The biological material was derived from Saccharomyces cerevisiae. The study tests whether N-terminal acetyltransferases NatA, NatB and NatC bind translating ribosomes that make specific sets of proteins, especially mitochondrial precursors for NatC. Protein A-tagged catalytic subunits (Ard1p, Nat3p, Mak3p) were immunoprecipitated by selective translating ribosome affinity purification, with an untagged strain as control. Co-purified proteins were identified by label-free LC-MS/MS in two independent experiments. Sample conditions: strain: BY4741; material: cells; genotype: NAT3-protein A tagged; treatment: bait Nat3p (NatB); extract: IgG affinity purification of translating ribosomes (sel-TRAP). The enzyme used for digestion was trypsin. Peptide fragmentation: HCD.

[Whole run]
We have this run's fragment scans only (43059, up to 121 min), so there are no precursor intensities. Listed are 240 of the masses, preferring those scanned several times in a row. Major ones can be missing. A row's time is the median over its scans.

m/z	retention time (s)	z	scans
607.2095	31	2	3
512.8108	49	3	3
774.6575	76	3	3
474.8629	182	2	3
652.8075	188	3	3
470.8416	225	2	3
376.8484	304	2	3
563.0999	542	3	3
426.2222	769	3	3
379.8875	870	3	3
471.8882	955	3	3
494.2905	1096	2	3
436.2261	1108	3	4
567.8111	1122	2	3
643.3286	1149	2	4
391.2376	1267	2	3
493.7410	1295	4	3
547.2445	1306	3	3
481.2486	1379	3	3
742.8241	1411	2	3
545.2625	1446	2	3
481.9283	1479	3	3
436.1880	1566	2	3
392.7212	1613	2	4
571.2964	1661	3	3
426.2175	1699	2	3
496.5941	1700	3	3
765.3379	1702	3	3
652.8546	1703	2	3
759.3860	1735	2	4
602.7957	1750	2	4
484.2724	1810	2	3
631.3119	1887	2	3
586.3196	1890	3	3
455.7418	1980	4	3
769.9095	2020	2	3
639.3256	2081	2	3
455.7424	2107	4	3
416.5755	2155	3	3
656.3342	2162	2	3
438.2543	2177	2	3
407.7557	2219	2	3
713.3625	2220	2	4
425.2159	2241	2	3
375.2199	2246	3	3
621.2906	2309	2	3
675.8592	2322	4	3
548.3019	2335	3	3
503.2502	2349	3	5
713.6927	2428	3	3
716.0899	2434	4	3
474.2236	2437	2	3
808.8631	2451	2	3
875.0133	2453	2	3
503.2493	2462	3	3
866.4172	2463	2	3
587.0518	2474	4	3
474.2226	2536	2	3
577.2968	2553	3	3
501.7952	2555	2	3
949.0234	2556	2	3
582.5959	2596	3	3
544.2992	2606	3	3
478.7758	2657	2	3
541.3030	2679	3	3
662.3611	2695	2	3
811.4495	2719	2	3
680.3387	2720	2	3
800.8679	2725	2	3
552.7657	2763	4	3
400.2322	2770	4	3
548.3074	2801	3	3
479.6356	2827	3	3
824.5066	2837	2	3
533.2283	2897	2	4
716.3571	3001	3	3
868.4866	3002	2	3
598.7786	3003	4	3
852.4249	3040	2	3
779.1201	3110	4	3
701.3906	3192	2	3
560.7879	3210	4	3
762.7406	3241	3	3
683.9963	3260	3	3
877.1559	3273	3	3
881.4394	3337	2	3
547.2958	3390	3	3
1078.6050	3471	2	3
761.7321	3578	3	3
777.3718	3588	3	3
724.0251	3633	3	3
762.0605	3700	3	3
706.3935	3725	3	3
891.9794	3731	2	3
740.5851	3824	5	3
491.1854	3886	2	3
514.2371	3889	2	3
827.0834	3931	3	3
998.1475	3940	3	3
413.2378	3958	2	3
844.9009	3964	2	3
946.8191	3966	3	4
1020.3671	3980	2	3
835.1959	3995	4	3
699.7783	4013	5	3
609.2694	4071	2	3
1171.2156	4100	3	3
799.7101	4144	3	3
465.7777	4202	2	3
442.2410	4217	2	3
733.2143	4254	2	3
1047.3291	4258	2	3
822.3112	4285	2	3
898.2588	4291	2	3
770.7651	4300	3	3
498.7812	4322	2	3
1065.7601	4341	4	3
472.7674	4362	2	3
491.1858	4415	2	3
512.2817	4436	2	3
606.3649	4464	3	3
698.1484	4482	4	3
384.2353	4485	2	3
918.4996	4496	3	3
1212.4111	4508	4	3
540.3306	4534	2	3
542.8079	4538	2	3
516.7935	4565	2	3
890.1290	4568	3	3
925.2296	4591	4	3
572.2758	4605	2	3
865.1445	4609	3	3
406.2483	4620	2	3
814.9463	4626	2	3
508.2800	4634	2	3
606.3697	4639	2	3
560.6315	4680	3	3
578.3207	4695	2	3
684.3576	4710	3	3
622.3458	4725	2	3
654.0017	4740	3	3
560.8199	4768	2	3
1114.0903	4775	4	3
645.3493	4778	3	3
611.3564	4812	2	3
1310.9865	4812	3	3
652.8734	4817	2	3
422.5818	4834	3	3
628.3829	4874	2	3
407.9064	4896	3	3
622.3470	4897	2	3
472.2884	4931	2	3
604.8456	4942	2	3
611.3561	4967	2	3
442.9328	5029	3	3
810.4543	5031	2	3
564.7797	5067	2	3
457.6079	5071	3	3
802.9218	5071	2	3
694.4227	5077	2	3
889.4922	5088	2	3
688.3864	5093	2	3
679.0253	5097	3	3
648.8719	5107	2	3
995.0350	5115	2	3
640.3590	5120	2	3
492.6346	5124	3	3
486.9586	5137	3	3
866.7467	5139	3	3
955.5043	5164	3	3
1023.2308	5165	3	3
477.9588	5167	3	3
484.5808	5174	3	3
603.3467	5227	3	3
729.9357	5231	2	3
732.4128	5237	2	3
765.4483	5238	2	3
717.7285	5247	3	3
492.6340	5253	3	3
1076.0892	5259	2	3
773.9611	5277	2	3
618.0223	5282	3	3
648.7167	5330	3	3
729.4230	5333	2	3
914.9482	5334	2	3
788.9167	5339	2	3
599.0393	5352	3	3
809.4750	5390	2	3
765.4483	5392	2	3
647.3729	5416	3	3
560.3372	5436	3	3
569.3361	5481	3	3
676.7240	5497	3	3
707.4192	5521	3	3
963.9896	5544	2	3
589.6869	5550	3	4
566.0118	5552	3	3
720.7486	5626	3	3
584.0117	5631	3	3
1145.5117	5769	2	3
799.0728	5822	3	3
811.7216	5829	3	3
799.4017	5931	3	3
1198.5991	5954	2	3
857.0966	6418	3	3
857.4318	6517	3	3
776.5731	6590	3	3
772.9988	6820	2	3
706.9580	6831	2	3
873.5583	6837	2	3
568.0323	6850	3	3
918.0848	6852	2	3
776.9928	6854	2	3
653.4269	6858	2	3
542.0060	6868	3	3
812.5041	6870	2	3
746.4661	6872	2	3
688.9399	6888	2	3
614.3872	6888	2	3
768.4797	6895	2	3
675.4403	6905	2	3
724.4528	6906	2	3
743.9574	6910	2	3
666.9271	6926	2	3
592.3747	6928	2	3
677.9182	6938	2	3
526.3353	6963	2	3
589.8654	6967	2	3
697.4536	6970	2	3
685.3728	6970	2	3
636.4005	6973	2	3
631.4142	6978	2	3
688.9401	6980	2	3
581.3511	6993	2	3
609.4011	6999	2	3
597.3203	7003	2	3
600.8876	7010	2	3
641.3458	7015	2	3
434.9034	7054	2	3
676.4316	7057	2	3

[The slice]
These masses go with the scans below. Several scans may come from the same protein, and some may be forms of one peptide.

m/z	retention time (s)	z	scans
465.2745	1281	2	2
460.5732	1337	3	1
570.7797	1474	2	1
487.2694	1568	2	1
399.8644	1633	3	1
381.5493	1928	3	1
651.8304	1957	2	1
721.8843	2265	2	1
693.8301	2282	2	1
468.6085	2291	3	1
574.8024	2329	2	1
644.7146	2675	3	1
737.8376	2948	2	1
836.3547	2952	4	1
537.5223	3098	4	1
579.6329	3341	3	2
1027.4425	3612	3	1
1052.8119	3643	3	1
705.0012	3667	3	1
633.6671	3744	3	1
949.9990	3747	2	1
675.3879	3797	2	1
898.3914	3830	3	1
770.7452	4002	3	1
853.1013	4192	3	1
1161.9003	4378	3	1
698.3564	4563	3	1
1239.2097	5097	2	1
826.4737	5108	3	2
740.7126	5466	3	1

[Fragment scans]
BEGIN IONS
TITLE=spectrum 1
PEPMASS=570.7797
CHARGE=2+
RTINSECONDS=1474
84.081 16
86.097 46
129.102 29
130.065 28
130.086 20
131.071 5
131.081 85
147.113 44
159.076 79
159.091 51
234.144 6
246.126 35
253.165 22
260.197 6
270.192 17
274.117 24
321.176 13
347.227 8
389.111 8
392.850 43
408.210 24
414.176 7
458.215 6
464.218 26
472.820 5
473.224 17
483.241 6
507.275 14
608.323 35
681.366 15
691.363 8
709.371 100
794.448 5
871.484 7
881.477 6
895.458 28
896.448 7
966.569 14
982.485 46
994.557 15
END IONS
Interpretation: SASWTTVSSSK
Est. probability: 99%
Source protein: U3 small nucleolar RNA-associated protein 12 (DIP2, Q12220)
Marked peaks: 84.081 = Imm-K-NH3, 129.102 = y1-H2O+, 130.086 = y1-NH3+, 131.081 = a2+, 147.113 = y1+, 159.076 = b2+, 159.091 = Imm-W, 234.144 = y2+, 274.117 = internal SW, 321.176 = y3+, 408.210 = y4+, 414.176 = b4-H2O+, 507.275 = y5+, 608.323 = y6+, 691.363 = y7-H2O+, 709.371 = y7+, 895.458 = y8+, 982.485 = y9+

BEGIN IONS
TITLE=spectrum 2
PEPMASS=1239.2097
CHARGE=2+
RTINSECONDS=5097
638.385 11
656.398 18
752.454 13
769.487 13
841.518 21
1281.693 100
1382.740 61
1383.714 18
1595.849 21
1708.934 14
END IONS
Interpretation: QIITTVLLNVTPPDMPGINLISK
Est. probability: 90%
Source protein: DNA-directed RNA polymerase I subunit RPA190 (RPA190, P10964)
Marked peaks: 638.385 = b6-H2O+, 656.398 = b6+, 752.454 = b7-NH3+, 769.487 = b7+, 841.518 = y8+, 1281.693 = y12+, 1382.740 = y13+, 1595.849 = y15+, 1708.934 = y16+

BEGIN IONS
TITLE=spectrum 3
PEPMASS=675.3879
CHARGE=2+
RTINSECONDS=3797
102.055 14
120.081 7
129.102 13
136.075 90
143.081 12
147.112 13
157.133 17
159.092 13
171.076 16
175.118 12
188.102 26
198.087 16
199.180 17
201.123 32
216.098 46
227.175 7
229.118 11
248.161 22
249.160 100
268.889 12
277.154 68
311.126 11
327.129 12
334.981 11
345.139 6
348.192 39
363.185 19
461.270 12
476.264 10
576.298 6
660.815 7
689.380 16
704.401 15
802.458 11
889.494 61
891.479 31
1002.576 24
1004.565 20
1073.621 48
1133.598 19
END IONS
Interpretation: YLAISLLDNTVK
Est. probability: 99%
Source protein: U3 small nucleolar RNA-associated protein 12 (DIP2, Q12220)
Marked peaks: 129.102 = y1-H2O+, 136.075 = Imm-Y, 147.112 = y1+, 188.102 = internal NT-CO, 198.087 = internal NT-H2O, 199.180 = internal LL-CO, 201.123 = internal IS, 216.098 = internal NT, 227.175 = internal LL, 229.118 = internal LD, 249.160 = a2+, 277.154 = b2+, 348.192 = b3+, 461.270 = b4+, 576.298 = y5+, 689.380 = y6+, 802.458 = y7+, 889.494 = b8+, 1002.576 = y9+, 1073.621 = y10+

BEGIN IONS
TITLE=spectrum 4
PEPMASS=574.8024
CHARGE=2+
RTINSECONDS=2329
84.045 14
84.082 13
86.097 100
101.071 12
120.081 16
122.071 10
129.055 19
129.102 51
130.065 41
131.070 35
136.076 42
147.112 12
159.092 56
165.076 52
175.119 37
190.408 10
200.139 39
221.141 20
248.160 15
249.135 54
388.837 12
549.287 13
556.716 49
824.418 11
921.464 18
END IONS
Interpretation: unidentified

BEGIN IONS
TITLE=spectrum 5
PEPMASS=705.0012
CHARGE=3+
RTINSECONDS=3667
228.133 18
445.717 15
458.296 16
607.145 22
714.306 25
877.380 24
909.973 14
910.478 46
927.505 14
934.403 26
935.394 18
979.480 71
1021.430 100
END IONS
Interpretation: LLDHDVSQALSGYSMDFSK
Est. probability: 90%
Source protein: Zinc finger protein MSN4 (MSN4, P33749)
Marked peaks: 445.717 = b8-H2O++, 714.306 = y6+, 877.380 = y7+, 934.403 = y8+, 935.394 = y17-NH3++, 979.480 = b9+, 1021.430 = y9+

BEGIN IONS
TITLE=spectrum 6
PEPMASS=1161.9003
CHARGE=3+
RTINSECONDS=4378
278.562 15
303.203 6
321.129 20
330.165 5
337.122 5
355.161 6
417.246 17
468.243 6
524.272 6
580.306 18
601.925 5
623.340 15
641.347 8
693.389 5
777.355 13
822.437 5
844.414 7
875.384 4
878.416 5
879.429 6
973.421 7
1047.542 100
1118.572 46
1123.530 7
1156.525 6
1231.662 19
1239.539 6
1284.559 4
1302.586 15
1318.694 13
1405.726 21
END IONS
Interpretation: VETPTISMEDAQPLYMSNASSLAPQEIYNVGK
Est. probability: 90%
Source protein: U3 small nucleolar RNA-associated protein MPP10 (MPP10, P47083)
Marked peaks: 303.203 = y3+, 330.165 = b3+, 355.161 = internal PQE, 417.246 = y4+, 468.243 = internal PQEI, 524.272 = y9++, 580.306 = y5+, 623.340 = b6-H2O+, 641.347 = b6+, 693.389 = y6+, 822.437 = y7+, 1047.542 = y9+, 1118.572 = y10+, 1156.525 = b11-H2O+, 1231.662 = y11+, 1284.559 = b12-H2O+, 1302.586 = b12+, 1318.694 = y12+, 1405.726 = y13+

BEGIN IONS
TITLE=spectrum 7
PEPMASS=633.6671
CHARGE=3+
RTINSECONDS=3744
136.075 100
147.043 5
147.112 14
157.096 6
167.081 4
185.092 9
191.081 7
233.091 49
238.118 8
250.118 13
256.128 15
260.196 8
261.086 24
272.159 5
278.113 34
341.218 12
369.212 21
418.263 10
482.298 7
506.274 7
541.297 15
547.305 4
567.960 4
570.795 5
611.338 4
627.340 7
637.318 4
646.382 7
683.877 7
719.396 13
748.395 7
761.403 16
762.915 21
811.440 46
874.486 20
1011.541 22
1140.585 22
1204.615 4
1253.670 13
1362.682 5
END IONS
Interpretation: YNPSALIEHLDVESALK
Est. probability: 99%
Source protein: DNA-directed RNA polymerase I subunit RPA190 (RPA190, P10964)
Marked peaks: 136.075 = Imm-Y, 147.112 = y1+, 157.096 = internal PS-CO, 167.081 = internal PS-H2O, 185.092 = internal PS, 238.118 = internal PSA-H2O, 250.118 = a2+, 256.128 = internal PSA, 260.196 = y2+, 261.086 = b2-NH3+, 272.159 = internal SAL, 278.113 = b2+, 369.212 = internal PSAL, 418.263 = y4+, 482.298 = internal PSALI, 506.274 = y9++, 541.297 = y15+++, 547.305 = y5+, 570.795 = y10++, 611.338 = internal PSALIE, 627.340 = y11++, 646.382 = y6+, 683.877 = y12++, 719.396 = y13++, 761.403 = y7+, 762.915 = y14++, 811.440 = y15++, 874.486 = y8+, 1011.541 = y9+, 1140.585 = y10+, 1253.670 = y11+

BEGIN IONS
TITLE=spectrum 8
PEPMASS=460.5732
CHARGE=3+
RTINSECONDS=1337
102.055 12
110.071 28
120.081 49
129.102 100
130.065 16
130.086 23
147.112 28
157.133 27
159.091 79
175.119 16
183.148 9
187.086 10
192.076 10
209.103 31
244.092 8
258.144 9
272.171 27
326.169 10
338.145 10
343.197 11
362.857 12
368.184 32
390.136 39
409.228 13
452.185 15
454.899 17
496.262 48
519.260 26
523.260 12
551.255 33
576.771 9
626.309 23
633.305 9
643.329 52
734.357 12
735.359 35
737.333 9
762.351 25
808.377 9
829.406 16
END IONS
Interpretation: KVDFKEDELEK
Est. probability: 99%
Source protein: Nucleolar protein 12 (NOP12, Q08208)
Marked peaks: 102.055 = Imm-E, 120.081 = Imm-F, 129.102 = y1-H2O+, 130.086 = y1-NH3+, 147.112 = y1+, 258.144 = y2-H2O+, 326.169 = b3-NH3+, 343.197 = b3+, 454.899 = prec-NH3+++, 519.260 = y8++, 576.771 = y9++, 626.309 = y10++, 633.305 = y5+, 762.351 = y6+

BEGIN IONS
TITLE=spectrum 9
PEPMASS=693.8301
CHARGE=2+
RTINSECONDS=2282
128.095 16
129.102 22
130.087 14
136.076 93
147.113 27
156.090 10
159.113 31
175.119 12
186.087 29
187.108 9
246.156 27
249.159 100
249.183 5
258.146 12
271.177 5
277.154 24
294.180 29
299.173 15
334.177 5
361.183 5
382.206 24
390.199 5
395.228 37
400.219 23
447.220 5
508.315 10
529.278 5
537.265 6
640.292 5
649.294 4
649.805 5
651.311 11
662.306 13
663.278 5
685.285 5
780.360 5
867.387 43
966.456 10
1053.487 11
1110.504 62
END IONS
Interpretation: YLGSVSENFQDK
Est. probability: 99%
Source protein: DNA-directed RNA polymerase I subunit RPA190 (RPA190, P10964)
Marked peaks: 129.102 = y1-H2O+, 130.087 = y1-NH3+, 136.076 = Imm-Y, 147.113 = y1+, 159.113 = internal SV-CO, 187.108 = internal SV, 249.159 = a2+, 258.146 = internal LGS, 277.154 = b2+, 334.177 = b3+, 390.199 = y3+, 537.265 = y4+, 651.311 = y5+, 780.360 = y6+, 867.387 = y7+, 966.456 = y8+, 1053.487 = y9+, 1110.504 = y10+

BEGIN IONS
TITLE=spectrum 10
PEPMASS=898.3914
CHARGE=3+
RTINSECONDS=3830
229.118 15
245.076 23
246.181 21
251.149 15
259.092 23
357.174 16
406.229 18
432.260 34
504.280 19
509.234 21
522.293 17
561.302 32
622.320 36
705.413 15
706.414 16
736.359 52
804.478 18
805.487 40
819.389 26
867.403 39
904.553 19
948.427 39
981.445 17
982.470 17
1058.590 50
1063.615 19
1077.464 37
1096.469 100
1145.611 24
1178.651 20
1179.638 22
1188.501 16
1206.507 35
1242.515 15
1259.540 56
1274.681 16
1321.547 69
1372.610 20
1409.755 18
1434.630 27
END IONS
Interpretation: HLEELNMNDYLDEEEEEEWVK
Est. probability: 99%
Source protein: Something about silencing protein 10 (SAS10, Q12136)
Marked peaks: 229.118 = internal LD, 245.076 = internal DE, 246.181 = y2+, 251.149 = b2+, 259.092 = internal EE, 357.174 = internal ELN, 432.260 = y3+, 509.234 = b4+, 561.302 = y4+, 622.320 = b5+, 736.359 = b6+, 819.389 = y6+, 867.403 = b7+, 948.427 = y7+, 981.445 = b8+, 1077.464 = y8+, 1096.469 = b9+, 1188.501 = y9-H2O+, 1206.507 = y9+, 1242.515 = b10-NH3+, 1259.540 = b10+, 1321.547 = y10+, 1372.610 = b11+, 1434.630 = y11+

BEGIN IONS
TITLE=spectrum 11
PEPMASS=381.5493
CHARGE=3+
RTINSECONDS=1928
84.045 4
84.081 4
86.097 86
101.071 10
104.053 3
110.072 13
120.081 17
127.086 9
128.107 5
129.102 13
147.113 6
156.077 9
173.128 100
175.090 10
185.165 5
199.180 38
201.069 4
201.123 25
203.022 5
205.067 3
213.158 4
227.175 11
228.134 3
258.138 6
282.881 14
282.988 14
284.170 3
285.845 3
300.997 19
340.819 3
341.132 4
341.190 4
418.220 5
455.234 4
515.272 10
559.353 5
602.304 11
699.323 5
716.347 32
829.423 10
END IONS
Interpretation: TVLLNFNGHK
Est. probability: 99%
Source protein: U3 small nucleolar RNA-associated protein 12 (DIP2, Q12220)
Marked peaks: 84.081 = Imm-K-NH3, 86.097 = Imm-L/I, 110.072 = Imm-H, 120.081 = Imm-F, 129.102 = y1-H2O+, 147.113 = y1+, 173.128 = a2+, 185.165 = internal VL-CO, 199.180 = internal LL-CO, 201.123 = b2+, 213.158 = internal VL, 227.175 = internal LL, 228.134 = internal LN, 284.170 = y2+, 341.190 = y3+, 455.234 = y4+, 602.304 = y5+, 699.323 = y6-NH3+, 716.347 = y6+, 829.423 = y7+

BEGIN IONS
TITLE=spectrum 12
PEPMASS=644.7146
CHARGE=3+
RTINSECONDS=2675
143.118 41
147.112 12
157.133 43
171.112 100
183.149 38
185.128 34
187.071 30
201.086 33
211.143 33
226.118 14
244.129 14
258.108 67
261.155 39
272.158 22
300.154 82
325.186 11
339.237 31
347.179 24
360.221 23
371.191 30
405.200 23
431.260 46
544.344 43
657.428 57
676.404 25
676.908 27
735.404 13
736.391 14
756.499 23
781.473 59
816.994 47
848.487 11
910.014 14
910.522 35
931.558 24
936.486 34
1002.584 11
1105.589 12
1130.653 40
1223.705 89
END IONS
Interpretation: LGEAPIKPQGNAVLIAVNK
Est. probability: 99%
Source protein: U3 small nucleolar RNA-associated protein 12 (DIP2, Q12220)
Marked peaks: 143.118 = a2+, 147.112 = y1+, 171.112 = b2+, 183.149 = internal PI-CO, 187.071 = internal GE, 201.086 = internal EA, 211.143 = internal PI, 226.118 = internal PQ, 244.129 = y2-NH3+, 258.108 = internal GEA, 261.155 = y2+, 272.158 = a3+, 300.154 = b3+, 339.237 = internal PIK, 360.221 = y3+, 371.191 = b4+, 431.260 = y4+, 544.344 = y5+, 657.428 = y6+, 676.404 = y13++, 676.908 = y13++ M+1, 756.499 = y7+, 781.473 = y15++, 816.994 = y16++, 910.014 = y18++, 1105.589 = b11+, 1223.705 = y12+
Likely interfering peptide: IASGAAHATVGIAGTGIGAATGVATGGLKK (4+), giving 185.128 = b2+, 931.558 = y10+, 936.486 = b11+, 1002.584 = y11+, 1130.653 = y13+

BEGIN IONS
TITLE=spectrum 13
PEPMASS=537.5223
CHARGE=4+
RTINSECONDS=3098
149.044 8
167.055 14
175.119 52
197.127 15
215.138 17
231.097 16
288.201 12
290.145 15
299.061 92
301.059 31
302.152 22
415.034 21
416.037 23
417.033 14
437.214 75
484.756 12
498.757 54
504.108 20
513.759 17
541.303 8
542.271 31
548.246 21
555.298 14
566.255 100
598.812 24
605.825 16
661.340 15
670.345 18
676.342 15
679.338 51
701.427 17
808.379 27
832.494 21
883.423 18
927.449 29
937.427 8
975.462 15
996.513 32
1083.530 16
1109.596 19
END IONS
Interpretation: AKDRPEDALLTEELEFDR
Est. probability: 99%
Source protein: U3 small nucleolar RNA-associated protein MPP10 (MPP10, P47083)
Marked peaks: 175.119 = y1+, 197.127 = internal LT-H2O, 215.138 = internal LT, 231.097 = internal TE, 290.145 = y2+, 437.214 = y3+, 498.757 = b9++, 548.246 = y4-H2O+, 555.298 = b10++, 566.255 = y4+, 605.825 = b11++, 670.345 = b12++, 679.338 = y5+, 808.379 = y6+, 883.423 = b8+, 937.427 = y7+, 996.513 = b9+, 1109.596 = b10+

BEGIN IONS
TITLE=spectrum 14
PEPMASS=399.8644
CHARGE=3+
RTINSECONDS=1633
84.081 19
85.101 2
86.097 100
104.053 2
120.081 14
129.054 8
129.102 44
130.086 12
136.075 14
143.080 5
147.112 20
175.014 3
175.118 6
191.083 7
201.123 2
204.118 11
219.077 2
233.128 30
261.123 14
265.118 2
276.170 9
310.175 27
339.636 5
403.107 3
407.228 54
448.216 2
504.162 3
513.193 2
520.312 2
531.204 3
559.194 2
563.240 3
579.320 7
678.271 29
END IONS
Interpretation: FKGDDDIPYK
Est. probability: 99%
Source protein: Something about silencing protein 10 (SAS10, Q12136)
Marked peaks: 84.081 = Imm-K-NH3, 86.097 = Imm-L/I, 120.081 = Imm-F, 129.102 = y1-H2O+, 130.086 = y1-NH3+, 136.075 = Imm-Y, 147.112 = y1+, 204.118 = y3++, 233.128 = internal PY-CO, 261.123 = internal PY, 276.170 = b2+, 310.175 = y2+, 339.636 = b6++, 403.107 = internal GDDD, 407.228 = y3+, 448.216 = b4+, 520.312 = y4+, 563.240 = b5+, 678.271 = b6+

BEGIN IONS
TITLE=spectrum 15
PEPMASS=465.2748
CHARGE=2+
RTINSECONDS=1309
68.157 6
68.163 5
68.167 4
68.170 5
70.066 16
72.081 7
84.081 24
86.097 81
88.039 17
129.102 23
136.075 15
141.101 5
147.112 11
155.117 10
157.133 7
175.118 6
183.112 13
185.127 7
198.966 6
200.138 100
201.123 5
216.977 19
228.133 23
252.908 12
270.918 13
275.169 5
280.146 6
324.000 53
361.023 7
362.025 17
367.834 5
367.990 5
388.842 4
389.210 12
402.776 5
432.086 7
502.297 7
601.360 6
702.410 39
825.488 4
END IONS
Interpretation: NITVINQK
Est. probability: 99%
Source protein: U3 small nucleolar RNA-associated protein MPP10 (MPP10, P47083)
Marked peaks: 72.081 = Imm-V, 84.081 = Imm-K-NH3, 86.097 = Imm-L/I, 129.102 = y1-H2O+, 147.112 = y1+, 183.112 = internal TV-H2O, 200.138 = a2+, 201.123 = internal TV, 228.133 = b2+, 275.169 = y2+, 389.210 = y3+, 502.297 = y4+, 601.360 = y5+, 702.410 = y6+

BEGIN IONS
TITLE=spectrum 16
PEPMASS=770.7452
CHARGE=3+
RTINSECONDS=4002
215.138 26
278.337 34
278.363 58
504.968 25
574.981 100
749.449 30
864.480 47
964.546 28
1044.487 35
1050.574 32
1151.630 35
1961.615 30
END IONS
Interpretation: MDISKPVGSEITSVDFGILTAK with an M+2 precursor
Est. probability: 60%
Other possibilities: something else (prob. 40%)
Source protein: DNA-directed RNA polymerase I subunit RPA190 (RPA190, P10964), if the peptide is right
Marked peaks: 749.449 = y7+, 864.480 = y8+, 1044.487 = b10+, 1050.574 = y10+, 1151.630 = y11+

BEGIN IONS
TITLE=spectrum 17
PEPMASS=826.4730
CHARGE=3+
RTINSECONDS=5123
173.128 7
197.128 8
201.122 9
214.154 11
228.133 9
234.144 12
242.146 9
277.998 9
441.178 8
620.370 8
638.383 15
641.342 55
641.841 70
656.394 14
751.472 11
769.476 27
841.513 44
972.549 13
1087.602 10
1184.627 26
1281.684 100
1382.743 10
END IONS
Same neutral mass as scan 2, at another charge and at about the same time. The peaks in common include scan 2's b6+, b7+, y8+, y12+ and y13+.
Interpretation: QIITTVLLNVTPPDMPGINLISK
Est. probability: 90%
Source protein: DNA-directed RNA polymerase I subunit RPA190 (RPA190, P10964)
Marked peaks: 173.128 = internal TV-CO, 201.122 = internal TV, 214.154 = a2+, 228.133 = internal LN, 234.144 = y2+, 242.146 = b2+, 441.178 = internal PPDM, 638.383 = b6-H2O+, 641.342 = y12++, 641.841 = y12++ M+1, 656.394 = b6+, 751.472 = b7-H2O+, 769.476 = b7+, 841.513 = y8+, 972.549 = y9+, 1184.627 = y11+, 1281.684 = y12+, 1382.743 = y13+

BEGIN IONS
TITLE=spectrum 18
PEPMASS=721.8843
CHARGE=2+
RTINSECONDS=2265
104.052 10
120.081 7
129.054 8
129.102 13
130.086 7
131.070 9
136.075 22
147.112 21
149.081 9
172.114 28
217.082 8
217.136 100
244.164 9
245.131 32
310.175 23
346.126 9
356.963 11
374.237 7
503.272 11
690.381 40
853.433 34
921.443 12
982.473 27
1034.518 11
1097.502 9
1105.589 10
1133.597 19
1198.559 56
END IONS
Interpretation: SRDTINAYIVYK
Est. probability: 90%
Source protein: Nucleolar protein 12 (NOP12, Q08208)
Marked peaks: 129.102 = y1-H2O+, 130.086 = y1-NH3+, 136.075 = Imm-Y, 147.112 = y1+, 310.175 = y2+, 853.433 = y7-NH3+, 921.443 = b8+, 1034.518 = b9+, 1133.597 = b10+

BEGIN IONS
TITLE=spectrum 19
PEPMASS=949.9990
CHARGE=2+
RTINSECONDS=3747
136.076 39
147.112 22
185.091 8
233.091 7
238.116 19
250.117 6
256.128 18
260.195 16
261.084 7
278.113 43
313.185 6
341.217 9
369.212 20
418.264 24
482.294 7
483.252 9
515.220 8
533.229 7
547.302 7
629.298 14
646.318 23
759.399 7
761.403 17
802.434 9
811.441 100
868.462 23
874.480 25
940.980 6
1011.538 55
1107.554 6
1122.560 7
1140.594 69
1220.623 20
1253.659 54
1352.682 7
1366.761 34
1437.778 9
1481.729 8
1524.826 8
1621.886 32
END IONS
Same neutral mass as scan 7, at another charge and at about the same time. The peaks in common include scan 7's y4+, y5+, y7+, y8+, y9+, y10+, y11+ and y15++.
Interpretation: YNPSALIEHLDVESALK
Est. probability: 99%
Source protein: DNA-directed RNA polymerase I subunit RPA190 (RPA190, P10964)
Marked peaks: 136.076 = Imm-Y, 147.112 = y1+, 185.091 = internal PS, 238.116 = internal PSA-H2O, 250.117 = a2+, 256.128 = internal PSA, 260.195 = y2+, 261.084 = b2-NH3+, 278.113 = b2+, 369.212 = internal PSAL, 418.264 = y4+, 482.294 = internal PSALI, 515.220 = b5-H2O+, 533.229 = b5+, 547.302 = y5+, 629.298 = b6-NH3+, 646.318 = b6+, 759.399 = b7+, 761.403 = y7+, 802.434 = y15-H2O++, 811.441 = y15++, 868.462 = y16++, 874.480 = y8+, 940.980 = prec-H2O++, 1011.538 = y9+, 1122.560 = y10-H2O+, 1140.594 = y10+, 1253.659 = y11+, 1352.682 = b12+, 1366.761 = y12+, 1437.778 = y13+, 1481.729 = b13+, 1524.826 = y14+, 1621.886 = y15+

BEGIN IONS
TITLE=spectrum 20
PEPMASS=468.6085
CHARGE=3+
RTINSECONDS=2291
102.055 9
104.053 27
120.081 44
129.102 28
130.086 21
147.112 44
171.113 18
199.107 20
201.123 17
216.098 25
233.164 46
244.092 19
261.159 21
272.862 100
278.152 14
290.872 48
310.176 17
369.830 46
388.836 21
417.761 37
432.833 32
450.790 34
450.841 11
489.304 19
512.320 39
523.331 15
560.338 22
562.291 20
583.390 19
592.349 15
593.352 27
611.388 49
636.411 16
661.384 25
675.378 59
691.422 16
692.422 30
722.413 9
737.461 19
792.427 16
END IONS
Interpretation: LREIVMTASAAIK with an M+1 precursor
Est. probability: 99%
Source protein: DNA-directed RNA polymerase I subunit RPA190 (RPA190, P10964)
Marked peaks: 102.055 = Imm-E, 104.053 = Imm-M, 129.102 = y1-H2O+, 130.086 = y1-NH3+, 147.112 = y1+, 489.304 = y5+, 512.320 = b4+, 560.338 = y6+, 583.390 = a5+, 611.388 = b5+, 661.384 = y7+, 792.427 = y8+

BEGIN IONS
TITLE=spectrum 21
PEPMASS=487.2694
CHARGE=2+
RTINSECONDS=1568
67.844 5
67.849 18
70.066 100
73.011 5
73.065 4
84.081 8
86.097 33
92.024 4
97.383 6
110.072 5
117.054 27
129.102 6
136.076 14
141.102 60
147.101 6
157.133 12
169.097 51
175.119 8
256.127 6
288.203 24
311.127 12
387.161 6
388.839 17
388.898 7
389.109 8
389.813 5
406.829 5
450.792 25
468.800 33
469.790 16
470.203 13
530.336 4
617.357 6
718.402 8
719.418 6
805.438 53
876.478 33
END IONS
Interpretation: PASTSLEIR
Est. probability: 99%
Source protein: U3 small nucleolar RNA-associated protein MPP10 (MPP10, P47083)
Marked peaks: 70.066 = Imm-P, 86.097 = Imm-L/I, 141.102 = a2+, 169.097 = b2+, 175.119 = y1+, 256.127 = b3+, 288.203 = y2+, 530.336 = y4+, 617.357 = y5+, 718.402 = y6+, 805.438 = y7+, 876.478 = y8+

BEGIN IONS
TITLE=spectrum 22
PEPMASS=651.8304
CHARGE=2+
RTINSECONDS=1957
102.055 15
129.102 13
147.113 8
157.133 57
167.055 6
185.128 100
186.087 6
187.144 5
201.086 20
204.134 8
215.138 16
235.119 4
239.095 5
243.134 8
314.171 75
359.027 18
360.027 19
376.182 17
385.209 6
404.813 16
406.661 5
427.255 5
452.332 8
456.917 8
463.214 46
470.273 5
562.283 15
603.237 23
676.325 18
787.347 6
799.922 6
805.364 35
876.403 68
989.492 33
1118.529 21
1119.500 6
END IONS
Interpretation: LAELAENVSGDGK
Est. probability: 99%
Source protein: Something about silencing protein 10 (SAS10, Q12136)
Marked peaks: 102.055 = Imm-E, 129.102 = y1-H2O+, 147.113 = y1+, 157.133 = a2+, 185.128 = b2+, 201.086 = internal AE, 204.134 = y2+, 215.138 = internal EL-CO, 243.134 = internal EL, 314.171 = b3+, 376.182 = y4+, 385.209 = internal AELA, 427.255 = b4+, 463.214 = y5+, 562.283 = y6+, 676.325 = y7+, 805.364 = y8+, 876.403 = y9+, 989.492 = y10+, 1118.529 = y11+

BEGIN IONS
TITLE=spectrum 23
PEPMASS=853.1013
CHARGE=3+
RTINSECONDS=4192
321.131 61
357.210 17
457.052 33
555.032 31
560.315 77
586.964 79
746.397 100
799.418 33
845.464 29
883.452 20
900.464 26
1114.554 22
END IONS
Interpretation: KAELDEITVDGLDANQVWWQVK
Est. probability: 90%
Source protein: U3 small nucleolar RNA-associated protein MPP10 (MPP10, P47083)
Marked peaks: 357.210 = y3-NH3+, 560.315 = y4+, 746.397 = y5+, 799.418 = b7+, 845.464 = y6+, 900.464 = b8+, 1114.554 = b10+

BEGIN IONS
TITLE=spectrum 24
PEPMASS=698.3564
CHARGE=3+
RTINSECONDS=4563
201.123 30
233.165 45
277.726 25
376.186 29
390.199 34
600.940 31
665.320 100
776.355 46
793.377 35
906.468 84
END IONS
Interpretation: FLDIENLNEVIQFQNEK
Est. probability: 90%
Source protein: Kelch repeat-containing protein 1 (KEL1, P38853)
Marked peaks: 233.165 = a2+, 376.186 = b3+, 390.199 = y3+, 665.320 = y5+, 776.355 = y6-NH3+, 793.377 = y6+, 906.468 = y7+

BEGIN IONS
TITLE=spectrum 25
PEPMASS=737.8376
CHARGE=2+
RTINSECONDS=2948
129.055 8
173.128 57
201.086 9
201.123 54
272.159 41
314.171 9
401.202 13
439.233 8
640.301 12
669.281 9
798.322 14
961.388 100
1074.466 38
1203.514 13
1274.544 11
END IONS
Interpretation: SLAEIYEDDYTR
Est. probability: 99%
Source protein: U3 small nucleolar RNA-associated protein MPP10 (MPP10, P47083)
Marked peaks: 173.128 = a2+, 201.086 = internal AE, 201.123 = b2+, 272.159 = b3+, 314.171 = internal LAE, 401.202 = b4+, 439.233 = y3+, 669.281 = y5+, 798.322 = y6+, 961.388 = y7+, 1074.466 = y8+, 1203.514 = y9+, 1274.544 = y10+

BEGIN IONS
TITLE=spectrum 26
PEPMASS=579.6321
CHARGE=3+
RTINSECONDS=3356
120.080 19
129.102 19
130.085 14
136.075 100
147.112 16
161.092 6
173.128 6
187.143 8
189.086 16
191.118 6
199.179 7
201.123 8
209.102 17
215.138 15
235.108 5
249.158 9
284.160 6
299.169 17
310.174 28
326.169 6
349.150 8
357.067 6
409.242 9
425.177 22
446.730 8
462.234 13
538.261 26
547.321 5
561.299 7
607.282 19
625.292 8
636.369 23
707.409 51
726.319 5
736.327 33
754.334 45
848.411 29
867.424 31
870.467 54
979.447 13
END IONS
Interpretation: AHSEISELYANLVYK
Est. probability: 99%
Source protein: U3 small nucleolar RNA-associated protein MPP10 (MPP10, P47083)
Marked peaks: 129.102 = y1-H2O+, 130.085 = y1-NH3+, 136.075 = Imm-Y, 147.112 = y1+, 173.128 = internal IS-CO, 201.123 = internal IS, 209.102 = b2+, 235.108 = internal YA, 299.169 = internal ANL, 310.174 = y2+, 349.150 = internal YAN, 409.242 = y3+, 425.177 = b4+, 462.234 = internal LYAN, 538.261 = b5+, 607.282 = b6-H2O+, 625.292 = b6+, 636.369 = y5+, 707.409 = y6+, 736.327 = b7-H2O+, 754.334 = b7+, 867.424 = b8+, 870.467 = y7+

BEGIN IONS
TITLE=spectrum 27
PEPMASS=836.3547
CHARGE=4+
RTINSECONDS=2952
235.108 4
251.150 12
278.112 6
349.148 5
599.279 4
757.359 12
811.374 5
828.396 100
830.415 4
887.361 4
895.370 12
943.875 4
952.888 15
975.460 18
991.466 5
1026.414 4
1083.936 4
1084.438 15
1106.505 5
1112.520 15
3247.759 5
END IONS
Interpretation: LHYANTGAYNADFDGDEMNMHFPQNENAR
Est. probability: 90%
Source protein: DNA-directed RNA polymerase I subunit RPA190 (RPA190, P10964)
Marked peaks: 235.108 = internal YA, 251.150 = b2+, 278.112 = internal YN, 349.148 = internal YAN, 757.359 = b7+, 811.374 = b8-NH3+, 828.396 = b8+, 895.370 = y15++, 943.875 = y16-H2O++, 952.888 = y16++, 975.460 = y8+, 991.466 = b9+, 1026.414 = y17++, 1083.936 = y18++, 1112.520 = y9+

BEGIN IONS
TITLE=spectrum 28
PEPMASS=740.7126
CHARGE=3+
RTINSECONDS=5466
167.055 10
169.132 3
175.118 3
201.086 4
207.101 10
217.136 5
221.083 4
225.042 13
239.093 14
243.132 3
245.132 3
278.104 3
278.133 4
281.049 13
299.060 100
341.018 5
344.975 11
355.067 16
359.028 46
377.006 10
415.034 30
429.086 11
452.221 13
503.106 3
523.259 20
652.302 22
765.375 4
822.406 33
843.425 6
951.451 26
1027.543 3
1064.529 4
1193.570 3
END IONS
Interpretation: LMEALDLGIAEIEGLEAYNR
Est. probability: 99%
Source protein: U3 small nucleolar RNA-associated protein 12 (DIP2, Q12220)
Marked peaks: 175.118 = y1+, 217.136 = a2+, 245.132 = b2+, 452.221 = y3+, 523.259 = y4+, 652.302 = y5+, 822.406 = y7+, 843.425 = b8+, 951.451 = y8+, 1027.543 = b10+, 1064.529 = y9+, 1193.570 = y10+

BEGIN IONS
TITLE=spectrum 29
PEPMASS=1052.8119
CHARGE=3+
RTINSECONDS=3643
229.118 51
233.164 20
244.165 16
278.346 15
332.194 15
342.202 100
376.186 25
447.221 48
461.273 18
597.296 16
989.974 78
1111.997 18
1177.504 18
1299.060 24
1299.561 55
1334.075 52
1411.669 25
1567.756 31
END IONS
Interpretation: LDLFADEEDEPNAEGVGEASDKNLSSFEK with an M+1 precursor
Est. probability: 90%
Source protein: U3 small nucleolar RNA-associated protein MPP10 (MPP10, P47083)
Marked peaks: 229.118 = b2+, 332.194 = internal LFA, 342.202 = b3+, 376.186 = internal DLF, 447.221 = internal DLFA, 597.296 = y5+, 989.974 = y19++, 1111.997 = y21++, 1177.504 = b10+, 1334.075 = y25++, 1411.669 = y13+, 1567.756 = y15+

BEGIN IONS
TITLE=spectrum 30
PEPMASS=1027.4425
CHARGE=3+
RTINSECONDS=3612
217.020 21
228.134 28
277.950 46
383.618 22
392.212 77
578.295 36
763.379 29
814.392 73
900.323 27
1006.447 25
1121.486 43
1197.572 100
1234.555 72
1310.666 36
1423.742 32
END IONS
Interpretation: NLETDQLPEEDEENGMLDNENAWGSTK with an M+2 precursor
Est. probability: 65%
Other possibilities: NLETDQLPEEDEEN(deam)GMLDNENAWGSTK with an M+1 precursor (prob. 25%)
Either deamidation, or the instrument picked a heavier isotope.
Source protein: Something about silencing protein 10 (SAS10, Q12136)
Marked peaks for the first candidate: 228.134 = b2+, 392.212 = y4+, 578.295 = y5+, 763.379 = y7+, 814.392 = b7+, 1006.447 = y9+, 1121.486 = y10+, 1234.555 = y11+

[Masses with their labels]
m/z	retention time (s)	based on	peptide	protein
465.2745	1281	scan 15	NITVINQK	MPP10
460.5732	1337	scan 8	KVDFKEDELEK	NOP12
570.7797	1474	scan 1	SASWTTVSSSK	DIP2
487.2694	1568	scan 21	PASTSLEIR	MPP10
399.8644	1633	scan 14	FKGDDDIPYK	SAS10
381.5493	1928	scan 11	TVLLNFNGHK	DIP2
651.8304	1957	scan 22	LAELAENVSGDGK	SAS10
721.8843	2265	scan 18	SRDTINAYIVYK	NOP12
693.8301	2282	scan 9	YLGSVSENFQDK	RPA190
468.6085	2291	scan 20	LREIVMTASAAIK with an M+1 precursor	RPA190
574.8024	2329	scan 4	unassigned	-
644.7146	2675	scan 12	LGEAPIKPQGNAVLIAVNK	DIP2
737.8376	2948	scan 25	SLAEIYEDDYTR	MPP10
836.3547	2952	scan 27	LHYANTGAYNADFDGDEMNMHFPQNENAR	RPA190
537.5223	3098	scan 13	AKDRPEDALLTEELEFDR	MPP10
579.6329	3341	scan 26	AHSEISELYANLVYK	MPP10
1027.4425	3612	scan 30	NLETDQLPEEDEENGMLDNENAWGSTK with an M+2 precursor (uncertain)	SAS10
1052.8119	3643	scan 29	LDLFADEEDEPNAEGVGEASDKNLSSFEK with an M+1 precursor	MPP10
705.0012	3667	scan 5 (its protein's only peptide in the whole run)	LLDHDVSQALSGYSMDFSK	MSN4 (rests on one peptide)
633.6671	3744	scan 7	YNPSALIEHLDVESALK	RPA190
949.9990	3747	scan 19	YNPSALIEHLDVESALK	RPA190
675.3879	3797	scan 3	YLAISLLDNTVK	DIP2
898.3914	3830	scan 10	HLEELNMNDYLDEEEEEEWVK	SAS10
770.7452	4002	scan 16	MDISKPVGSEITSVDFGILTAK with an M+2 precursor (uncertain)	RPA190, if the peptide is right
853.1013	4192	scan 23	KAELDEITVDGLDANQVWWQVK	MPP10
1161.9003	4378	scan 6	VETPTISMEDAQPLYMSNASSLAPQEIYNVGK	MPP10
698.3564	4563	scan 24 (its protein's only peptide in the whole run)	FLDIENLNEVIQFQNEK	KEL1 (rests on one peptide)
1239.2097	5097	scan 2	QIITTVLLNVTPPDMPGINLISK	RPA190
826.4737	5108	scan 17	QIITTVLLNVTPPDMPGINLISK	RPA190
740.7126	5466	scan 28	LMEALDLGIAEIEGLEAYNR	DIP2

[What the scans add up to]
- Scans 1, 3, 11, 12 and 28: 5 peptides of U3 small nucleolar RNA-associated protein 12 (DIP2, Q12220). These scans cover residues 112-121, 340-350, 545-556, 752-771 and 781-799 of its 943 residues.
- Scans 2, 7, 9, 17, 19, 20 and 27: 5 peptides of DNA-directed RNA polymerase I subunit RPA190 (RPA190, P10964). These scans cover residues 616-644, 730-752, 1080-1096, 1132-1143 and 1222-1234 of its 1664 residues. Scan 16 may belong here too.
- Scans 6, 13, 15, 21, 23, 25, 26 and 29: 8 peptides of U3 small nucleolar RNA-associated protein MPP10 (MPP10, P47083). These scans cover residues 46-67, 274-302, 332-349, 408-419, 433-447, 460-500 and 562-569 of its 593 residues.
- Scans 8 and 18: 2 peptides of Nucleolar protein 12 (NOP12, Q08208). These scans cover residues 135-145 and 231-242 of its 459 residues.
- Scans 10, 14, 22 and 30: 4 peptides of Something about silencing protein 10 (SAS10, Q12136). These scans cover residues 100-126, 155-175, 434-443 and 525-537 of its 610 residues.